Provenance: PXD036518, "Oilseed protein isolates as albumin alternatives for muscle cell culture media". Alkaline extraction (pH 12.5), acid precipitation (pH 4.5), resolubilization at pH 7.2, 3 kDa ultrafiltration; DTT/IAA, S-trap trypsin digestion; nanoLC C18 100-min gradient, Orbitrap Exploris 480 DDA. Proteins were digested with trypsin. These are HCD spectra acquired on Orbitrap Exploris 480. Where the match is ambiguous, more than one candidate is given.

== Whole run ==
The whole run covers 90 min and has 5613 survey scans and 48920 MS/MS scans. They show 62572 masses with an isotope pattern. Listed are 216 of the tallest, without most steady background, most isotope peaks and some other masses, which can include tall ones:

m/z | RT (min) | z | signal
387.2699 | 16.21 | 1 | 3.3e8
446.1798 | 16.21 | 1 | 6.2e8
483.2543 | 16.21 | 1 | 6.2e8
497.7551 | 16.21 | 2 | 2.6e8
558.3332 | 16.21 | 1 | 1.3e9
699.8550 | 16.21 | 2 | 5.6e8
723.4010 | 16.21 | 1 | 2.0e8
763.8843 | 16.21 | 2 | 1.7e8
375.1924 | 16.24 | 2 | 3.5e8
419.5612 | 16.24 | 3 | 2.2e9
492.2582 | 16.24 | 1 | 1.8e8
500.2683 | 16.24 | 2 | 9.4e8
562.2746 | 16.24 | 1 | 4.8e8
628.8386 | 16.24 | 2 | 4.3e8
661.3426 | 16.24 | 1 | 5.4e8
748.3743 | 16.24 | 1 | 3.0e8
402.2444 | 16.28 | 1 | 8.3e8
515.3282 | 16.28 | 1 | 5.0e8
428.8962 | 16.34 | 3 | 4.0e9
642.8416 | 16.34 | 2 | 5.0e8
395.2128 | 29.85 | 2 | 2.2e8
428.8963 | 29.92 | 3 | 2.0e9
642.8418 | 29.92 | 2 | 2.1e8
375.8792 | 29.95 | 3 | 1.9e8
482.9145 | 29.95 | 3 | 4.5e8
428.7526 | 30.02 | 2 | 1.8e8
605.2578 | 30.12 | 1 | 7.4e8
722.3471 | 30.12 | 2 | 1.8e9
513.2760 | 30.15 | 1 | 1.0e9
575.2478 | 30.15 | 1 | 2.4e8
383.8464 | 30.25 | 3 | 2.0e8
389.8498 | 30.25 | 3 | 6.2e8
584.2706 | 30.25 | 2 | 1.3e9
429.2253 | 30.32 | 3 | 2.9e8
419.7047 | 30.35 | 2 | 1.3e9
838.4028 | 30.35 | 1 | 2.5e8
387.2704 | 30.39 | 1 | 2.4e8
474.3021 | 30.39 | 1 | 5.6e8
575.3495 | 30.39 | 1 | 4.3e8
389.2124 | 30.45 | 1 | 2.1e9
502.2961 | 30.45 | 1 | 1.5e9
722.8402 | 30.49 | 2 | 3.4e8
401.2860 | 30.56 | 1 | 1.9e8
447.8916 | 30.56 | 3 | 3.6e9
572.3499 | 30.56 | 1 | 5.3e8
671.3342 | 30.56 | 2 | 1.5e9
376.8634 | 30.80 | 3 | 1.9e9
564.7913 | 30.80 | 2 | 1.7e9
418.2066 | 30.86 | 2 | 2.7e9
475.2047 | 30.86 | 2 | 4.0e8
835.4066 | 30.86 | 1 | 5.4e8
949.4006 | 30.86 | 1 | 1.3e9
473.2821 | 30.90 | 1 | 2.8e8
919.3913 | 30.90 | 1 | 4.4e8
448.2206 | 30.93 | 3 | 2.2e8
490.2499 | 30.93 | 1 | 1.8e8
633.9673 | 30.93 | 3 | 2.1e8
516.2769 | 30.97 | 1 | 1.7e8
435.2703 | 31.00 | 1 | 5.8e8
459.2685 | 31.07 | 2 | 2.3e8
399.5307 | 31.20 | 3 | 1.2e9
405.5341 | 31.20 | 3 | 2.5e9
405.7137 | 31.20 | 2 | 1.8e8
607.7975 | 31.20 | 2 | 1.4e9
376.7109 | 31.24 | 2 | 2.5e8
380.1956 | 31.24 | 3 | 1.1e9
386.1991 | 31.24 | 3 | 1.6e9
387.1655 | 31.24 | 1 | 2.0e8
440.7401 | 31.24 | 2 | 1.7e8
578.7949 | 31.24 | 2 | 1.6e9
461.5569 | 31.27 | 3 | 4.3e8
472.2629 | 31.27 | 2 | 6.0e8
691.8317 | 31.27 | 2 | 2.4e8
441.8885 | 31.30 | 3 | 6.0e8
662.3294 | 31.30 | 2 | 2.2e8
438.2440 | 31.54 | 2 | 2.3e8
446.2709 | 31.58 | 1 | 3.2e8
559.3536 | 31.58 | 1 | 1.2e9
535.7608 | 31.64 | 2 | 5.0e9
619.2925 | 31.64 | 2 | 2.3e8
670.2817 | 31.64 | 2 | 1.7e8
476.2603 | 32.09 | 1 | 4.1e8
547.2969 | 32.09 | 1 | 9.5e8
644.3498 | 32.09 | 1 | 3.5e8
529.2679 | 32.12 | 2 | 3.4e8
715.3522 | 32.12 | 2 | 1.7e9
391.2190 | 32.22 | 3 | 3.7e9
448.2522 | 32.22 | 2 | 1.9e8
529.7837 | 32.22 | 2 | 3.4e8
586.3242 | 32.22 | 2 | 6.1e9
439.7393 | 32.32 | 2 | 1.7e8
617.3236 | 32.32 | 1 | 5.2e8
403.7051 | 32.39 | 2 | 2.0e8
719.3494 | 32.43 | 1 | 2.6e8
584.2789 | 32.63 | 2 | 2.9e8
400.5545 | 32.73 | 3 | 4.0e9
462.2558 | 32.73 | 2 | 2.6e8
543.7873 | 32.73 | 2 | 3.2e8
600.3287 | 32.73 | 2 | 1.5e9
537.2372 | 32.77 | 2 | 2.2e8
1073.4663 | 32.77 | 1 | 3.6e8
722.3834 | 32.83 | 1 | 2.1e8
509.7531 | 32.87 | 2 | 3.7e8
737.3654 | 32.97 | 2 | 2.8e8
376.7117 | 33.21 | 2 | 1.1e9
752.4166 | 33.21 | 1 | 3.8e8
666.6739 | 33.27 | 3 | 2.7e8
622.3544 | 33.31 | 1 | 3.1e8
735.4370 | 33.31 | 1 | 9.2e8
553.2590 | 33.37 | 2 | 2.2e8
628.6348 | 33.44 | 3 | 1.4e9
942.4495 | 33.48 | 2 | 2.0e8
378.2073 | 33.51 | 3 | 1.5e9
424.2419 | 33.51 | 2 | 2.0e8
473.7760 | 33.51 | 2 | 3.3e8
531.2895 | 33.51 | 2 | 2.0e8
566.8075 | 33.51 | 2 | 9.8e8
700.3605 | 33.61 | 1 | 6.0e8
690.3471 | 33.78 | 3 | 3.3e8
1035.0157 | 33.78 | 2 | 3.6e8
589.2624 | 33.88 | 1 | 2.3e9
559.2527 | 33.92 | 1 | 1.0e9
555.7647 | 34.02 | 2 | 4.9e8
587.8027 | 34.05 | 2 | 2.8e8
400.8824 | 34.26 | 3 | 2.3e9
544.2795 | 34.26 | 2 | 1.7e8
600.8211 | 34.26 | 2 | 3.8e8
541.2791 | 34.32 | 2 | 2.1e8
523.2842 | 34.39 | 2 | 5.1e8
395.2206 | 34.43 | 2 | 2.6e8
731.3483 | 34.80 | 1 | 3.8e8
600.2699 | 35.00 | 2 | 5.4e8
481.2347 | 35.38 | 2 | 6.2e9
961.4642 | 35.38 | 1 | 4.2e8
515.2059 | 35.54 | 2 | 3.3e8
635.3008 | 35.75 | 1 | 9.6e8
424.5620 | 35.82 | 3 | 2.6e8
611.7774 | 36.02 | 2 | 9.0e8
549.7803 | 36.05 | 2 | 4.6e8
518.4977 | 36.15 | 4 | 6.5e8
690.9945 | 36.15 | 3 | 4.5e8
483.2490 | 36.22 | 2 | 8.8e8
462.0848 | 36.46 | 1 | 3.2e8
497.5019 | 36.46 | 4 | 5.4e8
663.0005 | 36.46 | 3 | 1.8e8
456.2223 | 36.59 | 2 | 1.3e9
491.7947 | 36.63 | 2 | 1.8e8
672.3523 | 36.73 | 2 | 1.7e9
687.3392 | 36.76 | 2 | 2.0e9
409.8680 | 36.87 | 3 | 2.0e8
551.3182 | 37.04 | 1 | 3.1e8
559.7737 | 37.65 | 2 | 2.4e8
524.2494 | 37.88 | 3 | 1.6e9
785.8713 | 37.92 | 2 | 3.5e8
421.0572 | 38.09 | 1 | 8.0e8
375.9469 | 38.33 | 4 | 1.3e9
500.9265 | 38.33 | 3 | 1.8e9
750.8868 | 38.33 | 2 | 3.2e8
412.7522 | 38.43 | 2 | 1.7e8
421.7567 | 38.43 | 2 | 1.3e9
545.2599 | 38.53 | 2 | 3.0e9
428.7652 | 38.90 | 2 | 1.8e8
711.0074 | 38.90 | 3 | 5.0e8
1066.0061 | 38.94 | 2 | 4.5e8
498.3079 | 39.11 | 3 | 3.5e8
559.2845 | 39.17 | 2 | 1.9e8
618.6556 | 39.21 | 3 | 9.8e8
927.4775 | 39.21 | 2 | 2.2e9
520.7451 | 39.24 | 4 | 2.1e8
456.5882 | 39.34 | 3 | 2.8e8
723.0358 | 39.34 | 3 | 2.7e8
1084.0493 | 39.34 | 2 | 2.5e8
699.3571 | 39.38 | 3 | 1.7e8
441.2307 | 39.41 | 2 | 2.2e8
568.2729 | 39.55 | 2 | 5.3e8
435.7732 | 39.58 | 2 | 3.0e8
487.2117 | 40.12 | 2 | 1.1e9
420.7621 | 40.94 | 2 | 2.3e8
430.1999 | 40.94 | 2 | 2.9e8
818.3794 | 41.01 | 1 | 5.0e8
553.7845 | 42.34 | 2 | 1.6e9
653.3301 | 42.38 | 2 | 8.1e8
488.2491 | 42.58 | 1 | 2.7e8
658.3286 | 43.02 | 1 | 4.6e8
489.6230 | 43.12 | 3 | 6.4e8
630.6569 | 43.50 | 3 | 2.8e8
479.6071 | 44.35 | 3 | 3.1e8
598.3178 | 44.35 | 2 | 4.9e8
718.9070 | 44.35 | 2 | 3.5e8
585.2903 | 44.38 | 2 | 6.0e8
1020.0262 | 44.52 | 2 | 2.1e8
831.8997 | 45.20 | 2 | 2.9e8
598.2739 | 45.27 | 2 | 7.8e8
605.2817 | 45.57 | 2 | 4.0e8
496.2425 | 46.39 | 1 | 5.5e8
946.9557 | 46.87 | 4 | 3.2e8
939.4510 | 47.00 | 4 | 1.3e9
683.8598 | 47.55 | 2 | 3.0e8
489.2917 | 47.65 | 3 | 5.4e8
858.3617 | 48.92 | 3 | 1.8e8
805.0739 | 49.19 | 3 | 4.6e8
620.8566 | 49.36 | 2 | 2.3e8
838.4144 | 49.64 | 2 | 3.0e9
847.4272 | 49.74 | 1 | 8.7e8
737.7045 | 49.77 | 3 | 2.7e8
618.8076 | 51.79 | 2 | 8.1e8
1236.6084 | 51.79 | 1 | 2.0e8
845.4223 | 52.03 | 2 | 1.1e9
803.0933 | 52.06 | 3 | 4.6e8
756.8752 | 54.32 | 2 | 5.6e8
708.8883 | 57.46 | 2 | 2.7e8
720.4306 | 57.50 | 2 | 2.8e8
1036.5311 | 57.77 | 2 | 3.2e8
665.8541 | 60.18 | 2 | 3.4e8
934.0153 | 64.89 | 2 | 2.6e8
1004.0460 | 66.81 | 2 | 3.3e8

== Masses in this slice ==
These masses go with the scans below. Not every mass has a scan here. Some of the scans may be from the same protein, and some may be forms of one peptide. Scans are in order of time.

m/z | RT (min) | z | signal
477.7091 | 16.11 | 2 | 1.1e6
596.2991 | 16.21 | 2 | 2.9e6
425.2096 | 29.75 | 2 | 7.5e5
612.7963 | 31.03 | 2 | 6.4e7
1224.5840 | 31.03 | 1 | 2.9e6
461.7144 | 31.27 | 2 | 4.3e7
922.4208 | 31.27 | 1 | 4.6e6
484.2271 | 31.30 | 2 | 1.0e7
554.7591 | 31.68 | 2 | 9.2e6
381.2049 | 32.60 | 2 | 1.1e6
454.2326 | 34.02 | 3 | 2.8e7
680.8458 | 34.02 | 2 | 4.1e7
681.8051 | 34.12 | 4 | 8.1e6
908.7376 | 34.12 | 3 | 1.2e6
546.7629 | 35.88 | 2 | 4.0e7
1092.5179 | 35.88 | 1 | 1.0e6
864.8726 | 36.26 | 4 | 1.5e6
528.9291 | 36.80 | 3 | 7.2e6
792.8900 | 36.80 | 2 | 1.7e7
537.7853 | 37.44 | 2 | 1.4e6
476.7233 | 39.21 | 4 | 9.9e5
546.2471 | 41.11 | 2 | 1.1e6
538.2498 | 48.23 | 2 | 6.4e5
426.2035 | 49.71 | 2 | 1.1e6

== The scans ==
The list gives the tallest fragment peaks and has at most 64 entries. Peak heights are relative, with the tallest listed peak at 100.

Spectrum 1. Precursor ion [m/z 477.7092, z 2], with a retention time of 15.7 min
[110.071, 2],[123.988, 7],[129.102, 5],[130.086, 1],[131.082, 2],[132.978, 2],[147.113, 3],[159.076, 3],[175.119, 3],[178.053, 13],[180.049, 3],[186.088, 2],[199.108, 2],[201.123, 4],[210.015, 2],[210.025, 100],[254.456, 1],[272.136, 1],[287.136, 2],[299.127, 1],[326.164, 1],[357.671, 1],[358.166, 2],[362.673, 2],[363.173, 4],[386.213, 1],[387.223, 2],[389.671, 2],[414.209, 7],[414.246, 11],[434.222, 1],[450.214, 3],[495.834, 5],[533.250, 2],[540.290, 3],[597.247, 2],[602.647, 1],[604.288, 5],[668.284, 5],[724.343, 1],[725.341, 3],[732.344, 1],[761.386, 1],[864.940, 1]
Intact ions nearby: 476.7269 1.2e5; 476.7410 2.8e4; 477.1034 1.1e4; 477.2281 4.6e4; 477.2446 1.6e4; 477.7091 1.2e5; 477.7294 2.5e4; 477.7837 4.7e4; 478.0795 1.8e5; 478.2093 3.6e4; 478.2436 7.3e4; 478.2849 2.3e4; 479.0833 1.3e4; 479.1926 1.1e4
Proposed peptides:
* TGQAM[Oxidation]GAM[Oxidation]R (prob. 90%)
Protein: Late embryogenesis abundant protein 76 (P13934)
Matched peaks: 131.08 (a2), 159.08 (b2), 175.12 (y1), 287.14 (b3), 299.13 (y5++), 386.21 (y4-CH4SO), 450.21 (y4), 533.25 (y5-CH4SO), 597.25 (y5), 604.29 (y6-CH4SO), 668.28 (y6), 732.34 (y7-CH4SO)

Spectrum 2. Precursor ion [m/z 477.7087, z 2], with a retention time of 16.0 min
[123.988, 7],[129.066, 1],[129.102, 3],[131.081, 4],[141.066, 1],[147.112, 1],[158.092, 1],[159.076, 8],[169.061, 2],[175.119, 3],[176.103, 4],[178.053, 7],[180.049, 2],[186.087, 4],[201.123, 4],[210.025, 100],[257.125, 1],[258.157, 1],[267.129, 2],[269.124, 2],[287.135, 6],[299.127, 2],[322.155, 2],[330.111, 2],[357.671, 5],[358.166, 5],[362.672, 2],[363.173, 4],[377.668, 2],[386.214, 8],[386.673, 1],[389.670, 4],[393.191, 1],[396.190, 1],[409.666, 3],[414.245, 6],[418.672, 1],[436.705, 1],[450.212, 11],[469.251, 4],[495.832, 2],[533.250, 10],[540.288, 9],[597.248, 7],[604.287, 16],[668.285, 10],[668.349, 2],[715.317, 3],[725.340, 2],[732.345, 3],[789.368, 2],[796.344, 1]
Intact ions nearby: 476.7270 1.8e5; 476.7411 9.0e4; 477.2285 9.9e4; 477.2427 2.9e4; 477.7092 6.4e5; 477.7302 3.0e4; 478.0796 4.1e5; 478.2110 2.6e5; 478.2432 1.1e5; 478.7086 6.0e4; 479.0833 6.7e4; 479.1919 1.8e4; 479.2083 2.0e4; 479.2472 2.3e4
Same precursor as scan 1 and at about the same time. Recurring here: that scan's b2, b3, y1, y4, y5, y5++ and y6.
Proposed peptides:
* TGQAM[Oxidation]GAM[Oxidation]R (prob. 99%)
Protein: Late embryogenesis abundant protein 76 (P13934)
Matched peaks: 131.08 (a2), 141.07 (b2-H2O), 158.09 (y1-NH3), 159.08 (b2), 175.12 (y1), 257.13 (internal GQA), 258.16 (y2-CH4SO), 267.13 (y5-CH4SO++), 269.12 (b3-H2O), 287.14 (b3), 299.13 (y5++), 322.16 (y2), 386.21 (y4-CH4SO), 393.19 (y3), 418.67 (y8-NH3++), 450.21 (y4), 533.25 (y5-CH4SO), 597.25 (y5), 604.29 (y6-CH4SO), 668.29 (y6), 732.35 (y7-CH4SO), 789.37 (y8-CH4SO), 796.34 (y7)

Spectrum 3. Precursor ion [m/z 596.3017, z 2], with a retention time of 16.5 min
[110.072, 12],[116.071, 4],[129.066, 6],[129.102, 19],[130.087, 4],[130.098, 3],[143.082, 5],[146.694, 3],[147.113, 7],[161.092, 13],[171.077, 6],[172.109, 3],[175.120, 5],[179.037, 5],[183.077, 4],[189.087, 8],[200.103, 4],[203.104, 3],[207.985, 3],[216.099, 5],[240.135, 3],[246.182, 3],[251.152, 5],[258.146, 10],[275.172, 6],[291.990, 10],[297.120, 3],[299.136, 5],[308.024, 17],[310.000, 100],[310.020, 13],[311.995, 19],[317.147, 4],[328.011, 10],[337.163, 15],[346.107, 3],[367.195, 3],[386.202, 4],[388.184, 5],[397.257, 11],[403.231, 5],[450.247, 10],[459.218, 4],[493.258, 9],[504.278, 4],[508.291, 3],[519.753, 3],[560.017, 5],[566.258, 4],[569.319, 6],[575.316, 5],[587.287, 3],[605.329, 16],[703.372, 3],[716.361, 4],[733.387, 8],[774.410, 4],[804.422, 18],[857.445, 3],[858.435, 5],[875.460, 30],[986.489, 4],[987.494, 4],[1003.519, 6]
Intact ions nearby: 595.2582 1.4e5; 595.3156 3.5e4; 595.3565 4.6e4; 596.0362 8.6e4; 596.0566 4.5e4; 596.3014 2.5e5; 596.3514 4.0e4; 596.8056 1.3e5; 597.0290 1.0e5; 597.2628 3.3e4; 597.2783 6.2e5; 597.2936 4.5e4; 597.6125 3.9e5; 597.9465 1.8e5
Proposed peptides:
* TSQAAQTTQQK (prob. 99%)
Protein: Late embryogenesis abundant protein 76 (P13934)
Matched peaks: 129.10 (y1-H2O), 130.09 (y1-NH3), 147.11 (y1), 161.09 (a2), 171.08 (b2-H2O), 189.09 (b2), 258.15 (y2-NH3), 275.17 (y2), 299.14 (b3-H2O), 317.15 (b3), 367.20 (y6++), 386.20 (y3-NH3), 388.18 (b4), 403.23 (y3), 459.22 (b5), 493.26 (y9-H2O++), 504.28 (y4), 605.33 (y5), 716.36 (y6-NH3), 733.39 (y6), 804.42 (y7), 857.45 (y8-H2O), 858.44 (y8-NH3), 875.46 (y8), 986.49 (y9-NH3), 987.49 (y9-NH3 iso1), 1003.52 (y9)

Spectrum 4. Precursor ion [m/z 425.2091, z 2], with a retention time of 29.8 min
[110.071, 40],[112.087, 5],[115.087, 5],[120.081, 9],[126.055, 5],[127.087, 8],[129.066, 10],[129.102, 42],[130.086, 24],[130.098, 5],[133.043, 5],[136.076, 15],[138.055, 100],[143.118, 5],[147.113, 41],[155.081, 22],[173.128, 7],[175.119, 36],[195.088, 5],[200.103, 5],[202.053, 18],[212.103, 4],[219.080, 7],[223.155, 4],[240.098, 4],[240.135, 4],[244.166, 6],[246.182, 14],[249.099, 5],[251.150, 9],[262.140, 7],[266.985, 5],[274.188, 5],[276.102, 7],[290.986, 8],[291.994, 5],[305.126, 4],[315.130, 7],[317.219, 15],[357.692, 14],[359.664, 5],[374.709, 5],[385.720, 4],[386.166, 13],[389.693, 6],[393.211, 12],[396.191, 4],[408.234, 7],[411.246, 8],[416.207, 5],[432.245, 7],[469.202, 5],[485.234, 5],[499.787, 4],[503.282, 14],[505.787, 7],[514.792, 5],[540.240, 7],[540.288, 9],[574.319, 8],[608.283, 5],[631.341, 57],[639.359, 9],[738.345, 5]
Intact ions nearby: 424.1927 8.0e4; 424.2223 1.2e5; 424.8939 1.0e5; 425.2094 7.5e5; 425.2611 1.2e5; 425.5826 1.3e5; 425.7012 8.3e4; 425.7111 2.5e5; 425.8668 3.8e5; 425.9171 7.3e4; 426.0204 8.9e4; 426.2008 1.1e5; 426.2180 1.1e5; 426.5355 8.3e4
Proposed peptides:
* AM[Oxidation]GAADAVK (prob. 99%)
Protein: Late embryogenesis abundant protein 76 (P13934)
Matched peaks: 129.10 (y1-H2O), 130.09 (y1-NH3), 147.11 (y1), 155.08 (b2-CH4SO), 200.10 (internal GAA), 212.10 (b3-CH4SO), 219.08 (b2), 246.18 (y2), 276.10 (b3), 315.13 (internal GAAD), 317.22 (y3), 357.69 (y8-CH4SO++), 389.69 (y8++), 393.21 (prec-CH4SO++), 416.21 (prec-H2O++), 432.25 (y4), 469.20 (b6-CH4SO), 503.28 (y5), 540.24 (b7-CH4SO), 574.32 (y6), 631.34 (y7)

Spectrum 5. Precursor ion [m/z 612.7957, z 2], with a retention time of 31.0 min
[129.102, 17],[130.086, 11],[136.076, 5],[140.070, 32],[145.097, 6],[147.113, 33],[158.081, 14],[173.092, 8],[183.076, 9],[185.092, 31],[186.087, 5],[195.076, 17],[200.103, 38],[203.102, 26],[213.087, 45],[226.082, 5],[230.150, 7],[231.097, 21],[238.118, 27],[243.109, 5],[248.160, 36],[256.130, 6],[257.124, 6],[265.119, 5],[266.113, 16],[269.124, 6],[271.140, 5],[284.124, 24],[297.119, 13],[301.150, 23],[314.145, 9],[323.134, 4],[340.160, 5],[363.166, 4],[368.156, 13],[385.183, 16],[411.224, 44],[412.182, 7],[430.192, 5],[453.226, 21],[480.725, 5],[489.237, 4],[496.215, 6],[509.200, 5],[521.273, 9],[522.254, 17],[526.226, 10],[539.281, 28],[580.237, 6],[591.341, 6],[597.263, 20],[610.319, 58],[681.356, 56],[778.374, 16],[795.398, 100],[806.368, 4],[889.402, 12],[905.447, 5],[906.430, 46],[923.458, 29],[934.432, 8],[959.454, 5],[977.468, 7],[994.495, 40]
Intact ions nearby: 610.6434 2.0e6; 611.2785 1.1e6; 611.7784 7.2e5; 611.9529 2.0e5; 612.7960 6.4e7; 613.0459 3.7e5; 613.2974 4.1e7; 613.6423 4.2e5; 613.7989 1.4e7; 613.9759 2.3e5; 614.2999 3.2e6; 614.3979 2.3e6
Proposed peptides:
* ETAQNAAQYTK (prob. 99%)
Protein: Late embryogenesis abundant protein 76 (P13934)
Matched peaks: 129.10 (y1-H2O), 130.09 (y1-NH3), 136.08 (Y immonium), 145.10 (internal TA-CO), 147.11 (y1), 173.09 (internal TA), 186.09 (internal NA), 200.10 (internal AQ), 203.10 (a2), 213.09 (b2-H2O), 230.15 (y2-H2O), 231.10 (b2), 243.11 (internal QN), 248.16 (y2), 257.12 (internal NAA), 265.12 (internal YT), 271.14 (internal AAQ), 284.12 (b3-H2O), 301.15 (internal TAQ), 314.15 (internal AQN), 363.17 (internal AQY), 385.18 (internal AQNA), 411.22 (y3), 412.18 (b4-H2O), 430.19 (b4), 453.23 (y8-H2O++), 489.24 (y9-NH3++), 521.27 (y4-H2O), 522.25 (y4-NH3), 526.23 (b5-H2O), 539.28 (y4), 597.26 (b6-H2O), 610.32 (y5), 681.36 (y6), 778.37 (y7-NH3), 795.40 (y7), 905.45 (y8-H2O), 906.43 (y8-NH3), 923.46 (y8), 977.47 (y9-NH3), 994.50 (y9)

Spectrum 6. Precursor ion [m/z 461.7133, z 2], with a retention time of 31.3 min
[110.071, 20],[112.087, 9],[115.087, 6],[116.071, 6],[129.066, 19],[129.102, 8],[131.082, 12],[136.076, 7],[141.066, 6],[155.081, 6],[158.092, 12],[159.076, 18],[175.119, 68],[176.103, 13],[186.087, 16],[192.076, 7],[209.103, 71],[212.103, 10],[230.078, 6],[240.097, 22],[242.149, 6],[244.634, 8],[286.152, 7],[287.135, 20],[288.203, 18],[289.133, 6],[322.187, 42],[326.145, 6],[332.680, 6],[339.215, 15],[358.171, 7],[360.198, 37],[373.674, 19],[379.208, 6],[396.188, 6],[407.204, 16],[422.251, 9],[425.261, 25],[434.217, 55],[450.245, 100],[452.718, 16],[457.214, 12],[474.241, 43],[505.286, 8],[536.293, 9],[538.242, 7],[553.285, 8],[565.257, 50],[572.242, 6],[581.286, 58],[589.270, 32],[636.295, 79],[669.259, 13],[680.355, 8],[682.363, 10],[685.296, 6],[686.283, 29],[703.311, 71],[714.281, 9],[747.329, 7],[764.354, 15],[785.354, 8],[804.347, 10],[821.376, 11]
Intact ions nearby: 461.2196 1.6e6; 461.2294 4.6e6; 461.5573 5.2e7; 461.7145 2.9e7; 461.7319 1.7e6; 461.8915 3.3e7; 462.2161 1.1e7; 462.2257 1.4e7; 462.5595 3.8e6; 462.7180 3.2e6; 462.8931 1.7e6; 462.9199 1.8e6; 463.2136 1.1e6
Relative to scan 2, the neutral mass is about 31.99 Da lighter. Recurring here: scan 2's b2, b3 and y1. Moved by the same mass: scan 2's y5 to 565.26, y6 to 636.30, y7 to 764.35.
Proposed peptides:
* TGQAMGAMR (prob. 99%)
Protein: Late embryogenesis abundant protein 76 (P13934)
Matched peaks: 112.09 (R-NH3 immonium), 131.08 (a2), 141.07 (b2-H2O), 158.09 (y1-NH3), 159.08 (b2), 175.12 (y1), 287.14 (b3), 289.13 (y2-NH3), 358.17 (b4), 434.22 (y4), 565.26 (y5), 636.30 (y6), 747.33 (y7-NH3), 764.35 (y7), 804.35 (y8-NH3), 821.38 (y8)

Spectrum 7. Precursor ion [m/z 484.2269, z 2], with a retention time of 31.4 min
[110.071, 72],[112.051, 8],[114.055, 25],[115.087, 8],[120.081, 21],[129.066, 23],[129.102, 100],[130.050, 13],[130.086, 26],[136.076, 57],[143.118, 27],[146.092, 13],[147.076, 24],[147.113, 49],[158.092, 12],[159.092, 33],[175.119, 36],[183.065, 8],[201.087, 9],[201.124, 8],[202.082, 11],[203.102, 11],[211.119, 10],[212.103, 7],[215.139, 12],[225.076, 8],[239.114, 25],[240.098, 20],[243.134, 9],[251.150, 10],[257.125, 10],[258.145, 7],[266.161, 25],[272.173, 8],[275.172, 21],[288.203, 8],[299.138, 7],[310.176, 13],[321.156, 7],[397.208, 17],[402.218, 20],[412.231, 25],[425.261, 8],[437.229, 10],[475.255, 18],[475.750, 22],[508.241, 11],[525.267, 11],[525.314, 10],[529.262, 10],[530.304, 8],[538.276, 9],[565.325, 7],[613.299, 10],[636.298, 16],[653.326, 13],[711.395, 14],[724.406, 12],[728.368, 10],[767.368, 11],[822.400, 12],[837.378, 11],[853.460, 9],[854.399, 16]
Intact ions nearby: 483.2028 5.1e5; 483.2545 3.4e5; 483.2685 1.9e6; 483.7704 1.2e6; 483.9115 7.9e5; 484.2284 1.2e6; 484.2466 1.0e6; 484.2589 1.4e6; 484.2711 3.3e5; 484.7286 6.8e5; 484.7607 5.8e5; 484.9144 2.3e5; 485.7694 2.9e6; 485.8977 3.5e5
Proposed peptides:
* [Acetyl]-ASNQQSYK (prob. 99%)
Protein: Late embryogenesis abundant protein 76 (P13934)
Matched peaks: 114.06 (b1), 129.10 (y1-H2O), 130.09 (y1-NH3), 136.08 (Y immonium), 147.11 (y1), 201.09 (b2), 310.18 (y2), 397.21 (y3), 508.24 (y4-NH3), 525.27 (y4), 636.30 (y5-NH3), 653.33 (y5), 767.37 (y6), 837.38 (y7-NH3), 854.40 (y7)

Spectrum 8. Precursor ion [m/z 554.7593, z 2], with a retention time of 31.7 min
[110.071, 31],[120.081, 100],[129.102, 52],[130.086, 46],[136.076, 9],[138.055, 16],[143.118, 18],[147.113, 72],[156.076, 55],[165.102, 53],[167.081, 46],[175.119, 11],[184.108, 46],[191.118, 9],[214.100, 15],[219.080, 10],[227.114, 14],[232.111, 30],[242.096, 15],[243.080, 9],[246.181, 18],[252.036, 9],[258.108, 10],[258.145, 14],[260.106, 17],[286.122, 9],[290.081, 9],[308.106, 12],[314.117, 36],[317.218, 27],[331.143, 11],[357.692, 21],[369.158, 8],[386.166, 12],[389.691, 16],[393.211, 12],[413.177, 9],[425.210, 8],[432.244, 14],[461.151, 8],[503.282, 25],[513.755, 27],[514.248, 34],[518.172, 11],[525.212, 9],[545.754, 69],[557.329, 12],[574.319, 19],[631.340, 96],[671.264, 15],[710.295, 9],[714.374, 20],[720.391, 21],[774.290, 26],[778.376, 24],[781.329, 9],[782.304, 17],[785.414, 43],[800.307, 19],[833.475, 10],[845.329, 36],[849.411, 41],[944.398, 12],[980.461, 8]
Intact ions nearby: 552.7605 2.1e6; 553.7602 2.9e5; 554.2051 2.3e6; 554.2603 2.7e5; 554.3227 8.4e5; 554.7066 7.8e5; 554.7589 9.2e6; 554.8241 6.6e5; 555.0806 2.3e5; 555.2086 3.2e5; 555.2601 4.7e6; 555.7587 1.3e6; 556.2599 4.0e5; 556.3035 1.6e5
Compared with scan 4, the neutral mass is about 259.10 Da heavier. The peaks in common include scan 4's y1, y2, y3, y4, y5, y6, y7 and y8++.
Proposed peptides:
* QMAM[Oxidation]GAADAVK (prob. 99%)
Protein: Late embryogenesis abundant protein 76 (P13934)
Matched peaks: 129.10 (y1-H2O), 130.09 (y1-NH3), 147.11 (y1), 219.08 (internal AM[Oxidation]), 232.11 (a2), 242.10 (b2-H2O), 243.08 (b2-NH3), 246.18 (y2), 258.11 (internal AAD), 260.11 (b2), 314.12 (b3-NH3), 317.22 (y3), 331.14 (b3), 357.69 (y8-CH4SO++), 389.69 (y8++), 393.21 (y9-CH4SO++), 425.21 (y9++), 432.24 (y4), 461.15 (b4-NH3), 503.28 (y5), 518.17 (b5-NH3), 545.75 (prec-H2O++), 574.32 (y6), 631.34 (y7), 714.37 (y8-CH4SO), 774.29 (b8-H2O), 778.38 (y8), 785.41 (y9-CH4SO), 845.33 (b9-H2O), 849.41 (y9), 944.40 (b10-H2O), 980.46 (y10)

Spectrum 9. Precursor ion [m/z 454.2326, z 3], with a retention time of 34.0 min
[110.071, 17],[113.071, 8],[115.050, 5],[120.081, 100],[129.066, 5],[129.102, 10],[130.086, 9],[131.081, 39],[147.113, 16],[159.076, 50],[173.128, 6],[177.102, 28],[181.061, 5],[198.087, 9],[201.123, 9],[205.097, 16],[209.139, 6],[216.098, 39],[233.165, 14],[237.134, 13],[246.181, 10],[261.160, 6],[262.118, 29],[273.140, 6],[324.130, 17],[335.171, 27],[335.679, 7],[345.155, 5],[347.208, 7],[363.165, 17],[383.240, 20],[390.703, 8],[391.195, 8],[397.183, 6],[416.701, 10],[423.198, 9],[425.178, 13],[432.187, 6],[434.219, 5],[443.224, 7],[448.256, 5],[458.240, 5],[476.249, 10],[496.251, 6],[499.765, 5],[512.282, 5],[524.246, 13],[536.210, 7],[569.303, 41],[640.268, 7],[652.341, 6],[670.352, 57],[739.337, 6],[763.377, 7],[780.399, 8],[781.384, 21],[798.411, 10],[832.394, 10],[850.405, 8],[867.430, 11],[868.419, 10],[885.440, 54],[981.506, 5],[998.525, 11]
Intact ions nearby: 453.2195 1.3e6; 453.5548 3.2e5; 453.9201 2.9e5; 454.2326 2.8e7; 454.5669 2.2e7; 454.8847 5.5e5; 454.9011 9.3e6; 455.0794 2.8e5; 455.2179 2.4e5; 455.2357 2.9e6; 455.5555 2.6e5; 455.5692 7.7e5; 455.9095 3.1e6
Proposed peptides:
* TGGFLSQTGEHVK (prob. 99%)
Protein: Late embryogenesis abundant protein 76 (P13934)
Matched peaks: 110.07 (H immonium), 115.05 (internal GG), 120.08 (F immonium), 129.10 (y1-H2O), 130.09 (y1-NH3), 131.08 (a2), 147.11 (y1), 159.08 (b2), 173.13 (internal LS-CO), 177.10 (internal GF-CO), 198.09 (b3-H2O), 201.12 (internal LS), 205.10 (internal GF), 209.14 (internal HV-CO), 216.10 (b3), 233.17 (internal FL-CO), 237.13 (internal HV), 246.18 (y2), 261.16 (internal FL), 262.12 (internal GGF), 324.13 (internal GEH), 335.17 (a4), 335.68 (y6++), 345.16 (b4-H2O), 363.17 (b4), 383.24 (y3), 390.70 (y7-H2O++), 391.20 (y7-NH3++), 423.20 (internal GEHV), 425.18 (internal TGEH), 434.22 (y8-H2O++), 443.22 (y8++), 448.26 (a5), 458.24 (b5-H2O), 476.25 (b5), 499.77 (y9++), 512.28 (y4), 569.30 (y5), 652.34 (y6-H2O), 670.35 (y6), 780.40 (y7-H2O), 781.38 (y7-NH3), 798.41 (y7), 867.43 (y8-H2O), 868.42 (y8-NH3), 885.44 (y8), 981.51 (y9-NH3), 998.53 (y9)

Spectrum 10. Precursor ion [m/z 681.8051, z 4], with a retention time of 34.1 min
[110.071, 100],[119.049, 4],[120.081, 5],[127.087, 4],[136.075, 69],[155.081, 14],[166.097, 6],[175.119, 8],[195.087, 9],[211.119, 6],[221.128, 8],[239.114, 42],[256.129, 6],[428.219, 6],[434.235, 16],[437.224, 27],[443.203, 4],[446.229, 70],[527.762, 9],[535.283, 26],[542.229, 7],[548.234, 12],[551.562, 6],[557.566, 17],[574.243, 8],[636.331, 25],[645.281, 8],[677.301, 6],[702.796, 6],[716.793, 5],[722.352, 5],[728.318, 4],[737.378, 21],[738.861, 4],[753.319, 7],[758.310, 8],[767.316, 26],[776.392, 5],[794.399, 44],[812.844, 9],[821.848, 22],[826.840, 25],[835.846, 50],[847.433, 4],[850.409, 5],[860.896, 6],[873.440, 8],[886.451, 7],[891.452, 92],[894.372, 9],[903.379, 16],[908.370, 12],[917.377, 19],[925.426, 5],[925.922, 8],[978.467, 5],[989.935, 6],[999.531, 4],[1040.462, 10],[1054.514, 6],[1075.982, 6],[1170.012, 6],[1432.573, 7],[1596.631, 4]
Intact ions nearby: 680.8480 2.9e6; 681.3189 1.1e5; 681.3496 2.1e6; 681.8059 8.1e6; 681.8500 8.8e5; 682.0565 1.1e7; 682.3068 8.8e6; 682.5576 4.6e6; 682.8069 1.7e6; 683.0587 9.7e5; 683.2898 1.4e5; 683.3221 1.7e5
Proposed peptides:
* HTFGMATEEEDREHYPGTTTGTTR (prob. 99%)
Protein: a variant or close relative of Late embryogenesis abundant protein 76 (P13934)
Matched peaks: 110.07 (H immonium), 120.08 (F immonium), 127.09 (internal PG-CO), 136.08 (Y immonium), 155.08 (internal PG), 175.12 (y1), 211.12 (a2), 239.11 (b2), 256.13 (internal PGT), 434.24 (y4), 437.22 (y9-H2O++), 443.20 (b4), 446.23 (y9++), 527.76 (y10++), 535.28 (y5), 557.57 (b14+++), 574.24 (b5), 636.33 (y6), 645.28 (b6), 677.30 (prec-H2O++++), 702.80 (b12++), 728.32 (b7-H2O), 737.38 (y7), 738.86 (y13++), 758.31 (b13-H2O++), 767.32 (b13++), 776.39 (y8-H2O), 794.40 (y8), 826.84 (b14-H2O++), 835.85 (b14++), 860.90 (y15++), 873.44 (y9-H2O), 891.45 (y9), 908.37 (b15-H2O++), 917.38 (b15++), 925.43 (y16++), 925.92 (y16++ iso1), 989.94 (y17++), 1040.46 (y18++), 1054.51 (y10), 1075.98 (y19++), 1170.01 (y21++)

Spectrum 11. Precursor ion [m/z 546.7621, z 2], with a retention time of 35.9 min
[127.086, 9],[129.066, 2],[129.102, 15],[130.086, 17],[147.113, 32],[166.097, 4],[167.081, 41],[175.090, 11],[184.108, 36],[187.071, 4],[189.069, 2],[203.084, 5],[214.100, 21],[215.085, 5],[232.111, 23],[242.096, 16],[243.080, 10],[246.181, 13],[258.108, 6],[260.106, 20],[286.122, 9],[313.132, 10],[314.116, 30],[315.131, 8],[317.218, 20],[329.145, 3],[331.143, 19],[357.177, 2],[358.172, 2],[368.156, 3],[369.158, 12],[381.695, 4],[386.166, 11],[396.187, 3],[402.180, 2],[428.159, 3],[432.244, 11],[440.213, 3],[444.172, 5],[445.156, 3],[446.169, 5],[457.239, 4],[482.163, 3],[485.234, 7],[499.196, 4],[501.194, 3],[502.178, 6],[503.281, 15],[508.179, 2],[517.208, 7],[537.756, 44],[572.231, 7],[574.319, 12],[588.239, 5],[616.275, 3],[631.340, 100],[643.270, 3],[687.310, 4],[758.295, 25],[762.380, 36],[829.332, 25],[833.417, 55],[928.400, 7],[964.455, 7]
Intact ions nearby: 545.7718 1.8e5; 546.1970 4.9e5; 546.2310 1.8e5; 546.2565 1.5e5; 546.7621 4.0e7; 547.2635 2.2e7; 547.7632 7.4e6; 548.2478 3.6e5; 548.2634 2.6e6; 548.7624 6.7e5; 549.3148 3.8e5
Compared with scan 8, this peptide measures about 15.99 Da lighter. Recurring here: scan 8's b3, y1, y2, y3, y4, y5, y6 and y7. Shifted by that mass, divided by the ion's charge: that scan's y8 to 762.38, y8++ to 381.70, y9 to 833.42, y10 to 964.46.
Proposed peptides:
* QMAMGAADAVK (prob. 99%)
Protein: Late embryogenesis abundant protein 76 (P13934)
Matched peaks: 129.07 (internal GA), 129.10 (y1-H2O), 130.09 (y1-NH3), 147.11 (y1), 175.09 (internal MA-CO), 187.07 (internal AD), 189.07 (internal MG), 203.08 (internal MA), 232.11 (a2), 242.10 (b2-H2O), 243.08 (b2-NH3), 246.18 (y2), 258.11 (internal AAD), 260.11 (b2), 313.13 (b3-H2O), 314.12 (b3-NH3), 315.13 (internal GAAD), 317.22 (y3), 329.15 (internal AADA), 331.14 (b3), 357.18 (internal ADAV), 381.70 (y8++), 432.24 (y4), 444.17 (b4-H2O), 445.16 (b4-NH3), 501.19 (b5-H2O), 502.18 (b5-NH3), 503.28 (y5), 537.76 (prec-H2O++), 572.23 (b6-H2O), 574.32 (y6), 631.34 (y7), 643.27 (b7-H2O), 758.30 (b8-H2O), 762.38 (y8), 829.33 (b9-H2O), 833.42 (y9), 928.40 (b10-H2O), 964.46 (y10)

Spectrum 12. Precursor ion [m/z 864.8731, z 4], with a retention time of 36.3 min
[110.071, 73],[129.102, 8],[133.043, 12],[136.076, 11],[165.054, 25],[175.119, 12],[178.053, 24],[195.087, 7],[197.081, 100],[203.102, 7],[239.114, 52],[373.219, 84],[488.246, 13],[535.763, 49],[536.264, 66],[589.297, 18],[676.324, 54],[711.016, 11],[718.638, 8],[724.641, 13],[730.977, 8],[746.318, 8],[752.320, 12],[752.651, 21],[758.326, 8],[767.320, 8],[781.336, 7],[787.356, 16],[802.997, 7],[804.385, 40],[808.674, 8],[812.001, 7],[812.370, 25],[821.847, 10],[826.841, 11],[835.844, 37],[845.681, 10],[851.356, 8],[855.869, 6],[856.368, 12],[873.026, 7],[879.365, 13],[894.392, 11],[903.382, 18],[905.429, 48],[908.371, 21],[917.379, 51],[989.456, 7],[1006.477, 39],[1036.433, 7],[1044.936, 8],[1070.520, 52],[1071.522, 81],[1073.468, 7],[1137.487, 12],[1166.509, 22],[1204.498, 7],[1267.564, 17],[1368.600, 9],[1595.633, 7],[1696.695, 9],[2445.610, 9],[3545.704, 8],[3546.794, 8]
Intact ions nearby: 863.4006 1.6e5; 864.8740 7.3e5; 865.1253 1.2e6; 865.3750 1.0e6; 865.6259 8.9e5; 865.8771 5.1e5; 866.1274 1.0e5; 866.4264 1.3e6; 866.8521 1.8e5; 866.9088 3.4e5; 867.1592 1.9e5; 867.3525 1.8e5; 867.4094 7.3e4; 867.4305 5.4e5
Proposed peptides:
* HTFGMATEEEDREHYPGTTTC[Carbamidomethyl]TTQSTDPTR (prob. 99%)
Protein: Late embryogenesis abundant protein 76 (P13934)
Matched peaks: 110.07 (H immonium), 133.04 (C(cam) immonium), 136.08 (Y immonium), 175.12 (y1), 203.10 (internal TT), 239.11 (b2), 373.22 (y3), 488.25 (y4), 589.30 (y5), 676.32 (y6), 746.32 (b7), 758.33 (b13-H2O++), 767.32 (b13++), 787.36 (y7-NH3), 804.39 (y7), 812.37 (y15++), 826.84 (b14-H2O++), 835.84 (b14++), 851.36 (b22+++), 905.43 (y8), 908.37 (b15-H2O++), 917.38 (b15++), 989.46 (y9-NH3), 1006.48 (y9), 1036.43 (b18-NH3++), 1044.94 (b18++), 1073.47 (y28+++), 1137.49 (b20-NH3++), 1166.51 (y10), 1267.56 (y11), 1368.60 (y12)

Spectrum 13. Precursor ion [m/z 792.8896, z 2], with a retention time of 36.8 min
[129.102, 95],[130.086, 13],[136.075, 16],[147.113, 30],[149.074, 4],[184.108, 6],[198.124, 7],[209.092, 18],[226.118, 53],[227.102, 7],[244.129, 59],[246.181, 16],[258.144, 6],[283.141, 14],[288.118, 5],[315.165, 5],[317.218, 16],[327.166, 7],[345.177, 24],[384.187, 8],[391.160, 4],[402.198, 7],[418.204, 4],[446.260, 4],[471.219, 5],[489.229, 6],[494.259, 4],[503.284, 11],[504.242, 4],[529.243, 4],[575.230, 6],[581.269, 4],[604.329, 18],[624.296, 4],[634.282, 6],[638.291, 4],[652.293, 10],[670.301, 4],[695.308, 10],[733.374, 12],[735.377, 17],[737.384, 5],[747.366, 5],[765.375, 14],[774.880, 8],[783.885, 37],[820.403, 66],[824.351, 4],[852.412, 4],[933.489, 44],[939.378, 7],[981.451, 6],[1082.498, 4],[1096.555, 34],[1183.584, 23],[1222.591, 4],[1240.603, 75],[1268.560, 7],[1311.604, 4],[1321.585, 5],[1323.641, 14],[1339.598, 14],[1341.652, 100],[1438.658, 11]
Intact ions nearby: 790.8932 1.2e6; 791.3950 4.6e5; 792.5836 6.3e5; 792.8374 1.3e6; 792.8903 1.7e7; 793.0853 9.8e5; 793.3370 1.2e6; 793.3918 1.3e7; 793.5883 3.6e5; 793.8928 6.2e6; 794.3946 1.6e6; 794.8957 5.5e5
Proposed peptides:
* DKTGSYLSETGEAVK (prob. 99%)
Protein: Late embryogenesis abundant protein 76 (P13934)
Matched peaks: 129.10 (y1-H2O), 130.09 (y1-NH3), 136.08 (Y immonium), 147.11 (y1), 226.12 (b2-H2O), 227.10 (b2-NH3), 244.13 (b2), 246.18 (y2), 288.12 (internal ETG), 317.22 (y3), 327.17 (b3-H2O), 345.18 (b3), 384.19 (b4-H2O), 402.20 (b4), 446.26 (y4), 471.22 (b5-H2O), 489.23 (b5), 503.28 (y5), 604.33 (y6), 624.30 (a6), 634.28 (b6-H2O), 652.29 (b6), 670.30 (b13++), 733.37 (y7), 735.38 (y14++), 737.38 (a7), 747.37 (b7-H2O), 765.38 (b7), 783.89 (prec-H2O++), 820.40 (y8), 852.41 (b8), 933.49 (y9), 981.45 (b9), 1082.50 (b10), 1096.56 (y10), 1183.58 (y11), 1222.59 (y12-H2O), 1240.60 (y12), 1268.56 (b12), 1311.60 (a13), 1321.59 (b13-H2O), 1323.64 (y13-H2O), 1339.60 (b13), 1341.65 (y13), 1438.66 (b14)
Another precursor seems to contribute: LPGHHDQSGQSQGMGMGTTTGYDEGGYGGER (4+), giving 418.20 (y4), 581.27 (y5), 638.29 (y6), 695.31 (y7), 824.35 (y8), 939.38 (y9)

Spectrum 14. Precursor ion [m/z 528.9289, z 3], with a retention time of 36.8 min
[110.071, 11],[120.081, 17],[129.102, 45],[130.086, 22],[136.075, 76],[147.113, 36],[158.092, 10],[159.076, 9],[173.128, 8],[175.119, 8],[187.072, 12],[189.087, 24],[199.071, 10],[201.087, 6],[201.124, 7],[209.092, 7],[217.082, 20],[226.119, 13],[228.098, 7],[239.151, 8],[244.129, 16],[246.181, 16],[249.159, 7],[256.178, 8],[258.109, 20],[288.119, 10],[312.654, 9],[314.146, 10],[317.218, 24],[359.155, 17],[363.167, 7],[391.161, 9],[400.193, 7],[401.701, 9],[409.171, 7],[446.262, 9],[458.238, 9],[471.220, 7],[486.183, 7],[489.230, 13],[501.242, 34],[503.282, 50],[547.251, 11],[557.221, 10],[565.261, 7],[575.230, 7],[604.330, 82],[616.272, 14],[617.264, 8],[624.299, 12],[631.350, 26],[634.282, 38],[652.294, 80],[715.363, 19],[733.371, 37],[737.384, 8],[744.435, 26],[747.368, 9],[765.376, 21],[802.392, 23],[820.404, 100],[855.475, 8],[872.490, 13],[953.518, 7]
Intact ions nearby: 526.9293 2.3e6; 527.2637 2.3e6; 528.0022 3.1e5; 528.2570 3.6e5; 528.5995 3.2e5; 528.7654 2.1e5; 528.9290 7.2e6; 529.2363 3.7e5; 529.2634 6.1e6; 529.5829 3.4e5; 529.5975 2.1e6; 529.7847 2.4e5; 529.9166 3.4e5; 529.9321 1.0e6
Same neutral mass as scan 13, in a different charge state and at about the same time. The peaks in common include that scan's y1, y2, y3, y4, y5, y6, y7 and y8.
Proposed peptides:
* DKTGSYLSETGEAVK (prob. 99%)
Protein: Late embryogenesis abundant protein 76 (P13934)
Matched peaks: 129.10 (y1-H2O), 130.09 (y1-NH3), 136.08 (Y immonium), 147.11 (y1), 159.08 (internal TG), 173.13 (internal LS-CO), 187.07 (internal GE), 189.09 (internal SE-CO), 199.07 (internal SE-H2O), 201.09 (internal EA), 201.12 (internal LS), 217.08 (internal SE), 226.12 (b2-H2O), 244.13 (b2), 246.18 (y2), 258.11 (internal GEA), 288.12 (internal ETG), 317.22 (y3), 359.16 (internal TGEA), 401.70 (y8-H2O++), 409.17 (internal TGSY), 446.26 (y4), 458.24 (y9-H2O++), 471.22 (b5-H2O), 489.23 (b5), 503.28 (y5), 604.33 (y6), 624.30 (a6), 634.28 (b6-H2O), 652.29 (b6), 715.36 (y7-H2O), 733.37 (y7), 737.38 (a7), 747.37 (b7-H2O), 765.38 (b7), 802.39 (y8-H2O), 820.40 (y8)

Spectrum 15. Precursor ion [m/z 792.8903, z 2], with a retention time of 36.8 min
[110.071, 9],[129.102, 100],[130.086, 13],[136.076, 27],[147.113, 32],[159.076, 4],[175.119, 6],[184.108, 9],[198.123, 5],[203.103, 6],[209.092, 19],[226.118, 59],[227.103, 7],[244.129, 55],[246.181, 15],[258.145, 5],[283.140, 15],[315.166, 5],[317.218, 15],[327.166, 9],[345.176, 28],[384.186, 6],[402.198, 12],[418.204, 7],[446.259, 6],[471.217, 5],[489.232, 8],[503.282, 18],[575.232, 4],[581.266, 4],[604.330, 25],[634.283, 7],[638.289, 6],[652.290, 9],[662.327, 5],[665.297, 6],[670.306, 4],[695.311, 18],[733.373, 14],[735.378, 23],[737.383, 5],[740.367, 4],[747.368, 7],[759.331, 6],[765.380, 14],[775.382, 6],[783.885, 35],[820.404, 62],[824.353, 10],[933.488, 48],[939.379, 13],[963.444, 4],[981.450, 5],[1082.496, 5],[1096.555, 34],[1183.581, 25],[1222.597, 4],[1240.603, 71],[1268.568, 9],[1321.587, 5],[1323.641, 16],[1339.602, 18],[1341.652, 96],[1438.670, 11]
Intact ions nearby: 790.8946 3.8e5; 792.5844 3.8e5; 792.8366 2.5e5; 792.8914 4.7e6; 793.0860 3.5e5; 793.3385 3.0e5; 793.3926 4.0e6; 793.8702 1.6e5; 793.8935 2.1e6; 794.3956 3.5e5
The same neutral mass as scan 14, at another charge and at about the same time. Shared peaks include that scan's y1, y2, y3, y4, y5, y6, y7 and y8.
Proposed peptides:
* DKTGSYLSETGEAVK (prob. 99%)
Protein: Late embryogenesis abundant protein 76 (P13934)
Matched peaks: 129.10 (y1-H2O), 130.09 (y1-NH3), 136.08 (Y immonium), 147.11 (y1), 159.08 (internal TG), 226.12 (b2-H2O), 227.10 (b2-NH3), 244.13 (b2), 246.18 (y2), 317.22 (y3), 327.17 (b3-H2O), 345.18 (b3), 384.19 (b4-H2O), 402.20 (b4), 446.26 (y4), 471.22 (b5-H2O), 489.23 (b5), 503.28 (y5), 604.33 (y6), 634.28 (b6-H2O), 652.29 (b6), 662.33 (y13-H2O++), 670.31 (b13++), 733.37 (y7), 735.38 (y14++), 737.38 (a7), 747.37 (b7-H2O), 765.38 (b7), 783.89 (prec-H2O++), 820.40 (y8), 933.49 (y9), 963.44 (b9-H2O), 981.45 (b9), 1082.50 (b10), 1096.56 (y10), 1183.58 (y11), 1222.60 (y12-H2O), 1240.60 (y12), 1268.57 (b12), 1321.59 (b13-H2O), 1323.64 (y13-H2O), 1339.60 (b13), 1341.65 (y13), 1438.67 (b14)
Another precursor seems to contribute: LPGHHDQSGQSQGMGMGTTTGYDEGGYGGER (4+), giving 175.12 (y1), 418.20 (y4), 581.27 (y5), 638.29 (y6), 695.31 (y7), 824.35 (y8), 939.38 (y9)

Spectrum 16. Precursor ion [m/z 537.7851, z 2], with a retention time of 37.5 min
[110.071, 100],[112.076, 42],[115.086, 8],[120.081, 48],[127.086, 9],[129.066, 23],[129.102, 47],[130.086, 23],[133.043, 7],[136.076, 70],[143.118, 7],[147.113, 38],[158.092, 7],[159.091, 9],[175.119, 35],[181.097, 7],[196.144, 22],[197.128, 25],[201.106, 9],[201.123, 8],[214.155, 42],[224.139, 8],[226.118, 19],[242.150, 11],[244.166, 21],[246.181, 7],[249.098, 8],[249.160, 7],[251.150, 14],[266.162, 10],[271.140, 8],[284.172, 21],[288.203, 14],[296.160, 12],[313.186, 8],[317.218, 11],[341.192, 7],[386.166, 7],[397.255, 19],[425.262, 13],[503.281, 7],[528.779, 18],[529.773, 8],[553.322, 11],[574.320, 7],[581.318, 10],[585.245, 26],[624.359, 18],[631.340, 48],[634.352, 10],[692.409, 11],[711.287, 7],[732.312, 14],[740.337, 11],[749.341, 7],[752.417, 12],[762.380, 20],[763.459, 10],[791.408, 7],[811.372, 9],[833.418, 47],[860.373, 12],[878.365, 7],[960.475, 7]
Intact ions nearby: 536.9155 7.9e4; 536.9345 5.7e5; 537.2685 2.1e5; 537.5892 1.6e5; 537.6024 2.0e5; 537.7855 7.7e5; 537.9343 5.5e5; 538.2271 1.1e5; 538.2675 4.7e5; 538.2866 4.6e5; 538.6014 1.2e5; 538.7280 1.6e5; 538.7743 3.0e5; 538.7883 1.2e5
Against scan 4, the neutral mass is about 225.15 Da heavier. Shared peaks include scan 4's y1, y2, y3, y5, y6 and y7.
Proposed peptides:
* QIAMGAADAVK (prob. 99%)
Protein: a variant or close relative of Late embryogenesis abundant protein 76 (P13934)
Matched peaks: 129.10 (y1-H2O), 130.09 (y1-NH3), 147.11 (y1), 214.16 (a2), 224.14 (b2-H2O), 242.15 (b2), 246.18 (y2), 296.16 (b3-NH3), 313.19 (b3), 317.22 (y3), 503.28 (y5), 528.78 (prec-H2O++), 574.32 (y6), 631.34 (y7), 740.34 (b8-H2O), 762.38 (y8), 811.37 (b9-H2O), 833.42 (y9)

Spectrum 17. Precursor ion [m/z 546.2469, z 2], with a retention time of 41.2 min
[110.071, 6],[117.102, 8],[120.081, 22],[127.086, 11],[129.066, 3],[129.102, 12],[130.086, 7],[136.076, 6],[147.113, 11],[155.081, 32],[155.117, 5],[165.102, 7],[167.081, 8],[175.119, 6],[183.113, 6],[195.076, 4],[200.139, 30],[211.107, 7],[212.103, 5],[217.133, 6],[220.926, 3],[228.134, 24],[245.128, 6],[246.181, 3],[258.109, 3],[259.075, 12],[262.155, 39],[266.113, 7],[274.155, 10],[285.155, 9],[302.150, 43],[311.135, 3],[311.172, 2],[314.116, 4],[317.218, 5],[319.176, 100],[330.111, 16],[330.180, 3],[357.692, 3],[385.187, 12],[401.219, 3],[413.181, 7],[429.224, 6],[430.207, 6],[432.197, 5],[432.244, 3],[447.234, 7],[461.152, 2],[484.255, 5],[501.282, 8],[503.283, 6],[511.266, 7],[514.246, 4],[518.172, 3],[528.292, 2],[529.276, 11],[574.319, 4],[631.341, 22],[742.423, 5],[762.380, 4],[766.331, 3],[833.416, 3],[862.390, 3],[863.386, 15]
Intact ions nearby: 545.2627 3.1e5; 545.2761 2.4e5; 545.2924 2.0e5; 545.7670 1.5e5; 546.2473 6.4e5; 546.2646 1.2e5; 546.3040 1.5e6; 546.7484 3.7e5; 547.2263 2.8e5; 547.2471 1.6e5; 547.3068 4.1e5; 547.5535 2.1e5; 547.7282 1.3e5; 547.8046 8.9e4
Against scan 8, this peptide measures about 17.02 Da lighter. Recurring here: that scan's y1, y2, y3, y4, y5, y6 and y7.
Proposed peptides:
* [Gln->pyro-Glu]-QM[Oxidation]AMGAADAVK (prob. 99%)
Protein: Late embryogenesis abundant protein 76 (P13934)
Matched peaks: 129.10 (y1-H2O), 130.09 (y1-NH3), 147.11 (y1), 195.08 (b2-CH4SO), 246.18 (y2), 259.08 (b2), 266.11 (b3-CH4SO), 317.22 (y3), 330.11 (b3), 432.24 (y4), 461.15 (b4), 503.28 (y5), 514.25 (prec-CH4SO++), 518.17 (b5), 574.32 (y6), 631.34 (y7), 762.38 (y8), 833.42 (y9)

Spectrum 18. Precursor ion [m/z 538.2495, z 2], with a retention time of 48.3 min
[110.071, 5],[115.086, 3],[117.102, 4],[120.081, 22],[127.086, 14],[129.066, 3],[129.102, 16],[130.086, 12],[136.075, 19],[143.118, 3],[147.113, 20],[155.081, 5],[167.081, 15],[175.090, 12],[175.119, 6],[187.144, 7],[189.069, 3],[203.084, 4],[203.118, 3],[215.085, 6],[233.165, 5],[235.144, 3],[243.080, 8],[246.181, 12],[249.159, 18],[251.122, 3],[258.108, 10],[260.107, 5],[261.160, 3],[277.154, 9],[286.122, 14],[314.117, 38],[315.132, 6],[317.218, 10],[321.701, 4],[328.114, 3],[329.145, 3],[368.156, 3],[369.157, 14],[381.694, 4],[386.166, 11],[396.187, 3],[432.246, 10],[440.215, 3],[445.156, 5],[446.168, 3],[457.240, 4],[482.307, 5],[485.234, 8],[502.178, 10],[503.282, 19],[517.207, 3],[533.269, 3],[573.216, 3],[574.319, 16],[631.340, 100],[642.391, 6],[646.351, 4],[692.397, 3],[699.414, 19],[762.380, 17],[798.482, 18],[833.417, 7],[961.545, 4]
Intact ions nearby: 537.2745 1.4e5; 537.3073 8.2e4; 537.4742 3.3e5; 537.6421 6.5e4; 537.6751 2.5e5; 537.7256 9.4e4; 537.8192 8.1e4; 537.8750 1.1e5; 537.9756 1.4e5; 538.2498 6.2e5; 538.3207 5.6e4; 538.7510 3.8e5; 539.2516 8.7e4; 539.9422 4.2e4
Compared with scan 17, the neutral mass is about 15.99 Da lighter. The peaks in common include that scan's y2, y3, y4, y5, y6, y7, y8 and y9. Moved by the same mass: that scan's b2 to 243.08, b3 to 314.12, b4 to 445.16, b5 to 502.18.
Proposed peptides:
* [Gln->pyro-Glu]-QMAMGAADAVK (prob. 99%)
Protein: Late embryogenesis abundant protein 76 (P13934)
Matched peaks: 129.07 (internal GA), 129.10 (y1-H2O), 130.09 (y1-NH3), 147.11 (y1), 175.09 (internal MA-CO), 189.07 (internal MG), 203.08 (internal MA), 215.09 (a2), 243.08 (b2), 246.18 (y2), 258.11 (internal AAD), 260.11 (internal AMG), 286.12 (a3), 314.12 (b3), 315.13 (internal GAAD), 317.22 (y3), 329.15 (internal AADA), 381.69 (y8++), 432.25 (y4), 445.16 (b4), 502.18 (b5), 503.28 (y5), 573.22 (b6), 574.32 (y6), 631.34 (y7), 762.38 (y8), 833.42 (y9)

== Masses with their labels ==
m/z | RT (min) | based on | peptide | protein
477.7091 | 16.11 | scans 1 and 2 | TGQAM[Oxidation]GAM[Oxidation]R | Late embryogenesis abundant protein 76 (P13934)
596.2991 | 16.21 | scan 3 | TSQAAQTTQQK | Late embryogenesis abundant protein 76 (P13934)
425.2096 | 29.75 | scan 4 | AM[Oxidation]GAADAVK | Late embryogenesis abundant protein 76 (P13934)
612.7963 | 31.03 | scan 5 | ETAQNAAQYTK | Late embryogenesis abundant protein 76 (P13934)
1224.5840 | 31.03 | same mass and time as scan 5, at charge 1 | ETAQNAAQYTK | Late embryogenesis abundant protein 76 (P13934)
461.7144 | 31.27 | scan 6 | TGQAMGAMR | Late embryogenesis abundant protein 76 (P13934)
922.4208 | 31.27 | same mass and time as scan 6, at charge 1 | TGQAMGAMR | Late embryogenesis abundant protein 76 (P13934)
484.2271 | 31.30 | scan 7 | [Acetyl]-ASNQQSYK | Late embryogenesis abundant protein 76 (P13934)
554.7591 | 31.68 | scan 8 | QMAM[Oxidation]GAADAVK | Late embryogenesis abundant protein 76 (P13934)
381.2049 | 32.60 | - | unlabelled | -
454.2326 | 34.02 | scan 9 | TGGFLSQTGEHVK | Late embryogenesis abundant protein 76 (P13934)
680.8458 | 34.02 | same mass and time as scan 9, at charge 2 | TGGFLSQTGEHVK | Late embryogenesis abundant protein 76 (P13934)
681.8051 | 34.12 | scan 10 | HTFGMATEEEDREHYPGTTTGTTR | a variant or close relative of Late embryogenesis abundant protein 76 (P13934)
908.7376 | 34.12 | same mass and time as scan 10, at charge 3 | HTFGMATEEEDREHYPGTTTGTTR | a variant or close relative of Late embryogenesis abundant protein 76 (P13934)
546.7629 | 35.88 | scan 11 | QMAMGAADAVK | Late embryogenesis abundant protein 76 (P13934)
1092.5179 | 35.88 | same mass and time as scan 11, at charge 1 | QMAMGAADAVK | Late embryogenesis abundant protein 76 (P13934)
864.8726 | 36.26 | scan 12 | HTFGMATEEEDREHYPGTTTC[Carbamidomethyl]TTQSTDPTR | Late embryogenesis abundant protein 76 (P13934)
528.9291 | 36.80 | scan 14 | DKTGSYLSETGEAVK | Late embryogenesis abundant protein 76 (P13934)
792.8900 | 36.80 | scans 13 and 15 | DKTGSYLSETGEAVK | Late embryogenesis abundant protein 76 (P13934)
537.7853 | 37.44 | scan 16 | QIAMGAADAVK | a variant or close relative of Late embryogenesis abundant protein 76 (P13934)
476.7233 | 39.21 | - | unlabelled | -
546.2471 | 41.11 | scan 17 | [Gln->pyro-Glu]-QM[Oxidation]AMGAADAVK | Late embryogenesis abundant protein 76 (P13934)
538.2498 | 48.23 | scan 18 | [Gln->pyro-Glu]-QMAMGAADAVK | Late embryogenesis abundant protein 76 (P13934)
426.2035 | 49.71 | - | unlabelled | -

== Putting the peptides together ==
- Scans 1, 2, 3, 4, 5, 6, 7, 8, 9, 10, 11, 12, 13, 14, 15, 16, 17 and 18: 11 peptides of Late embryogenesis abundant protein 76 (P13934) or of its close relatives.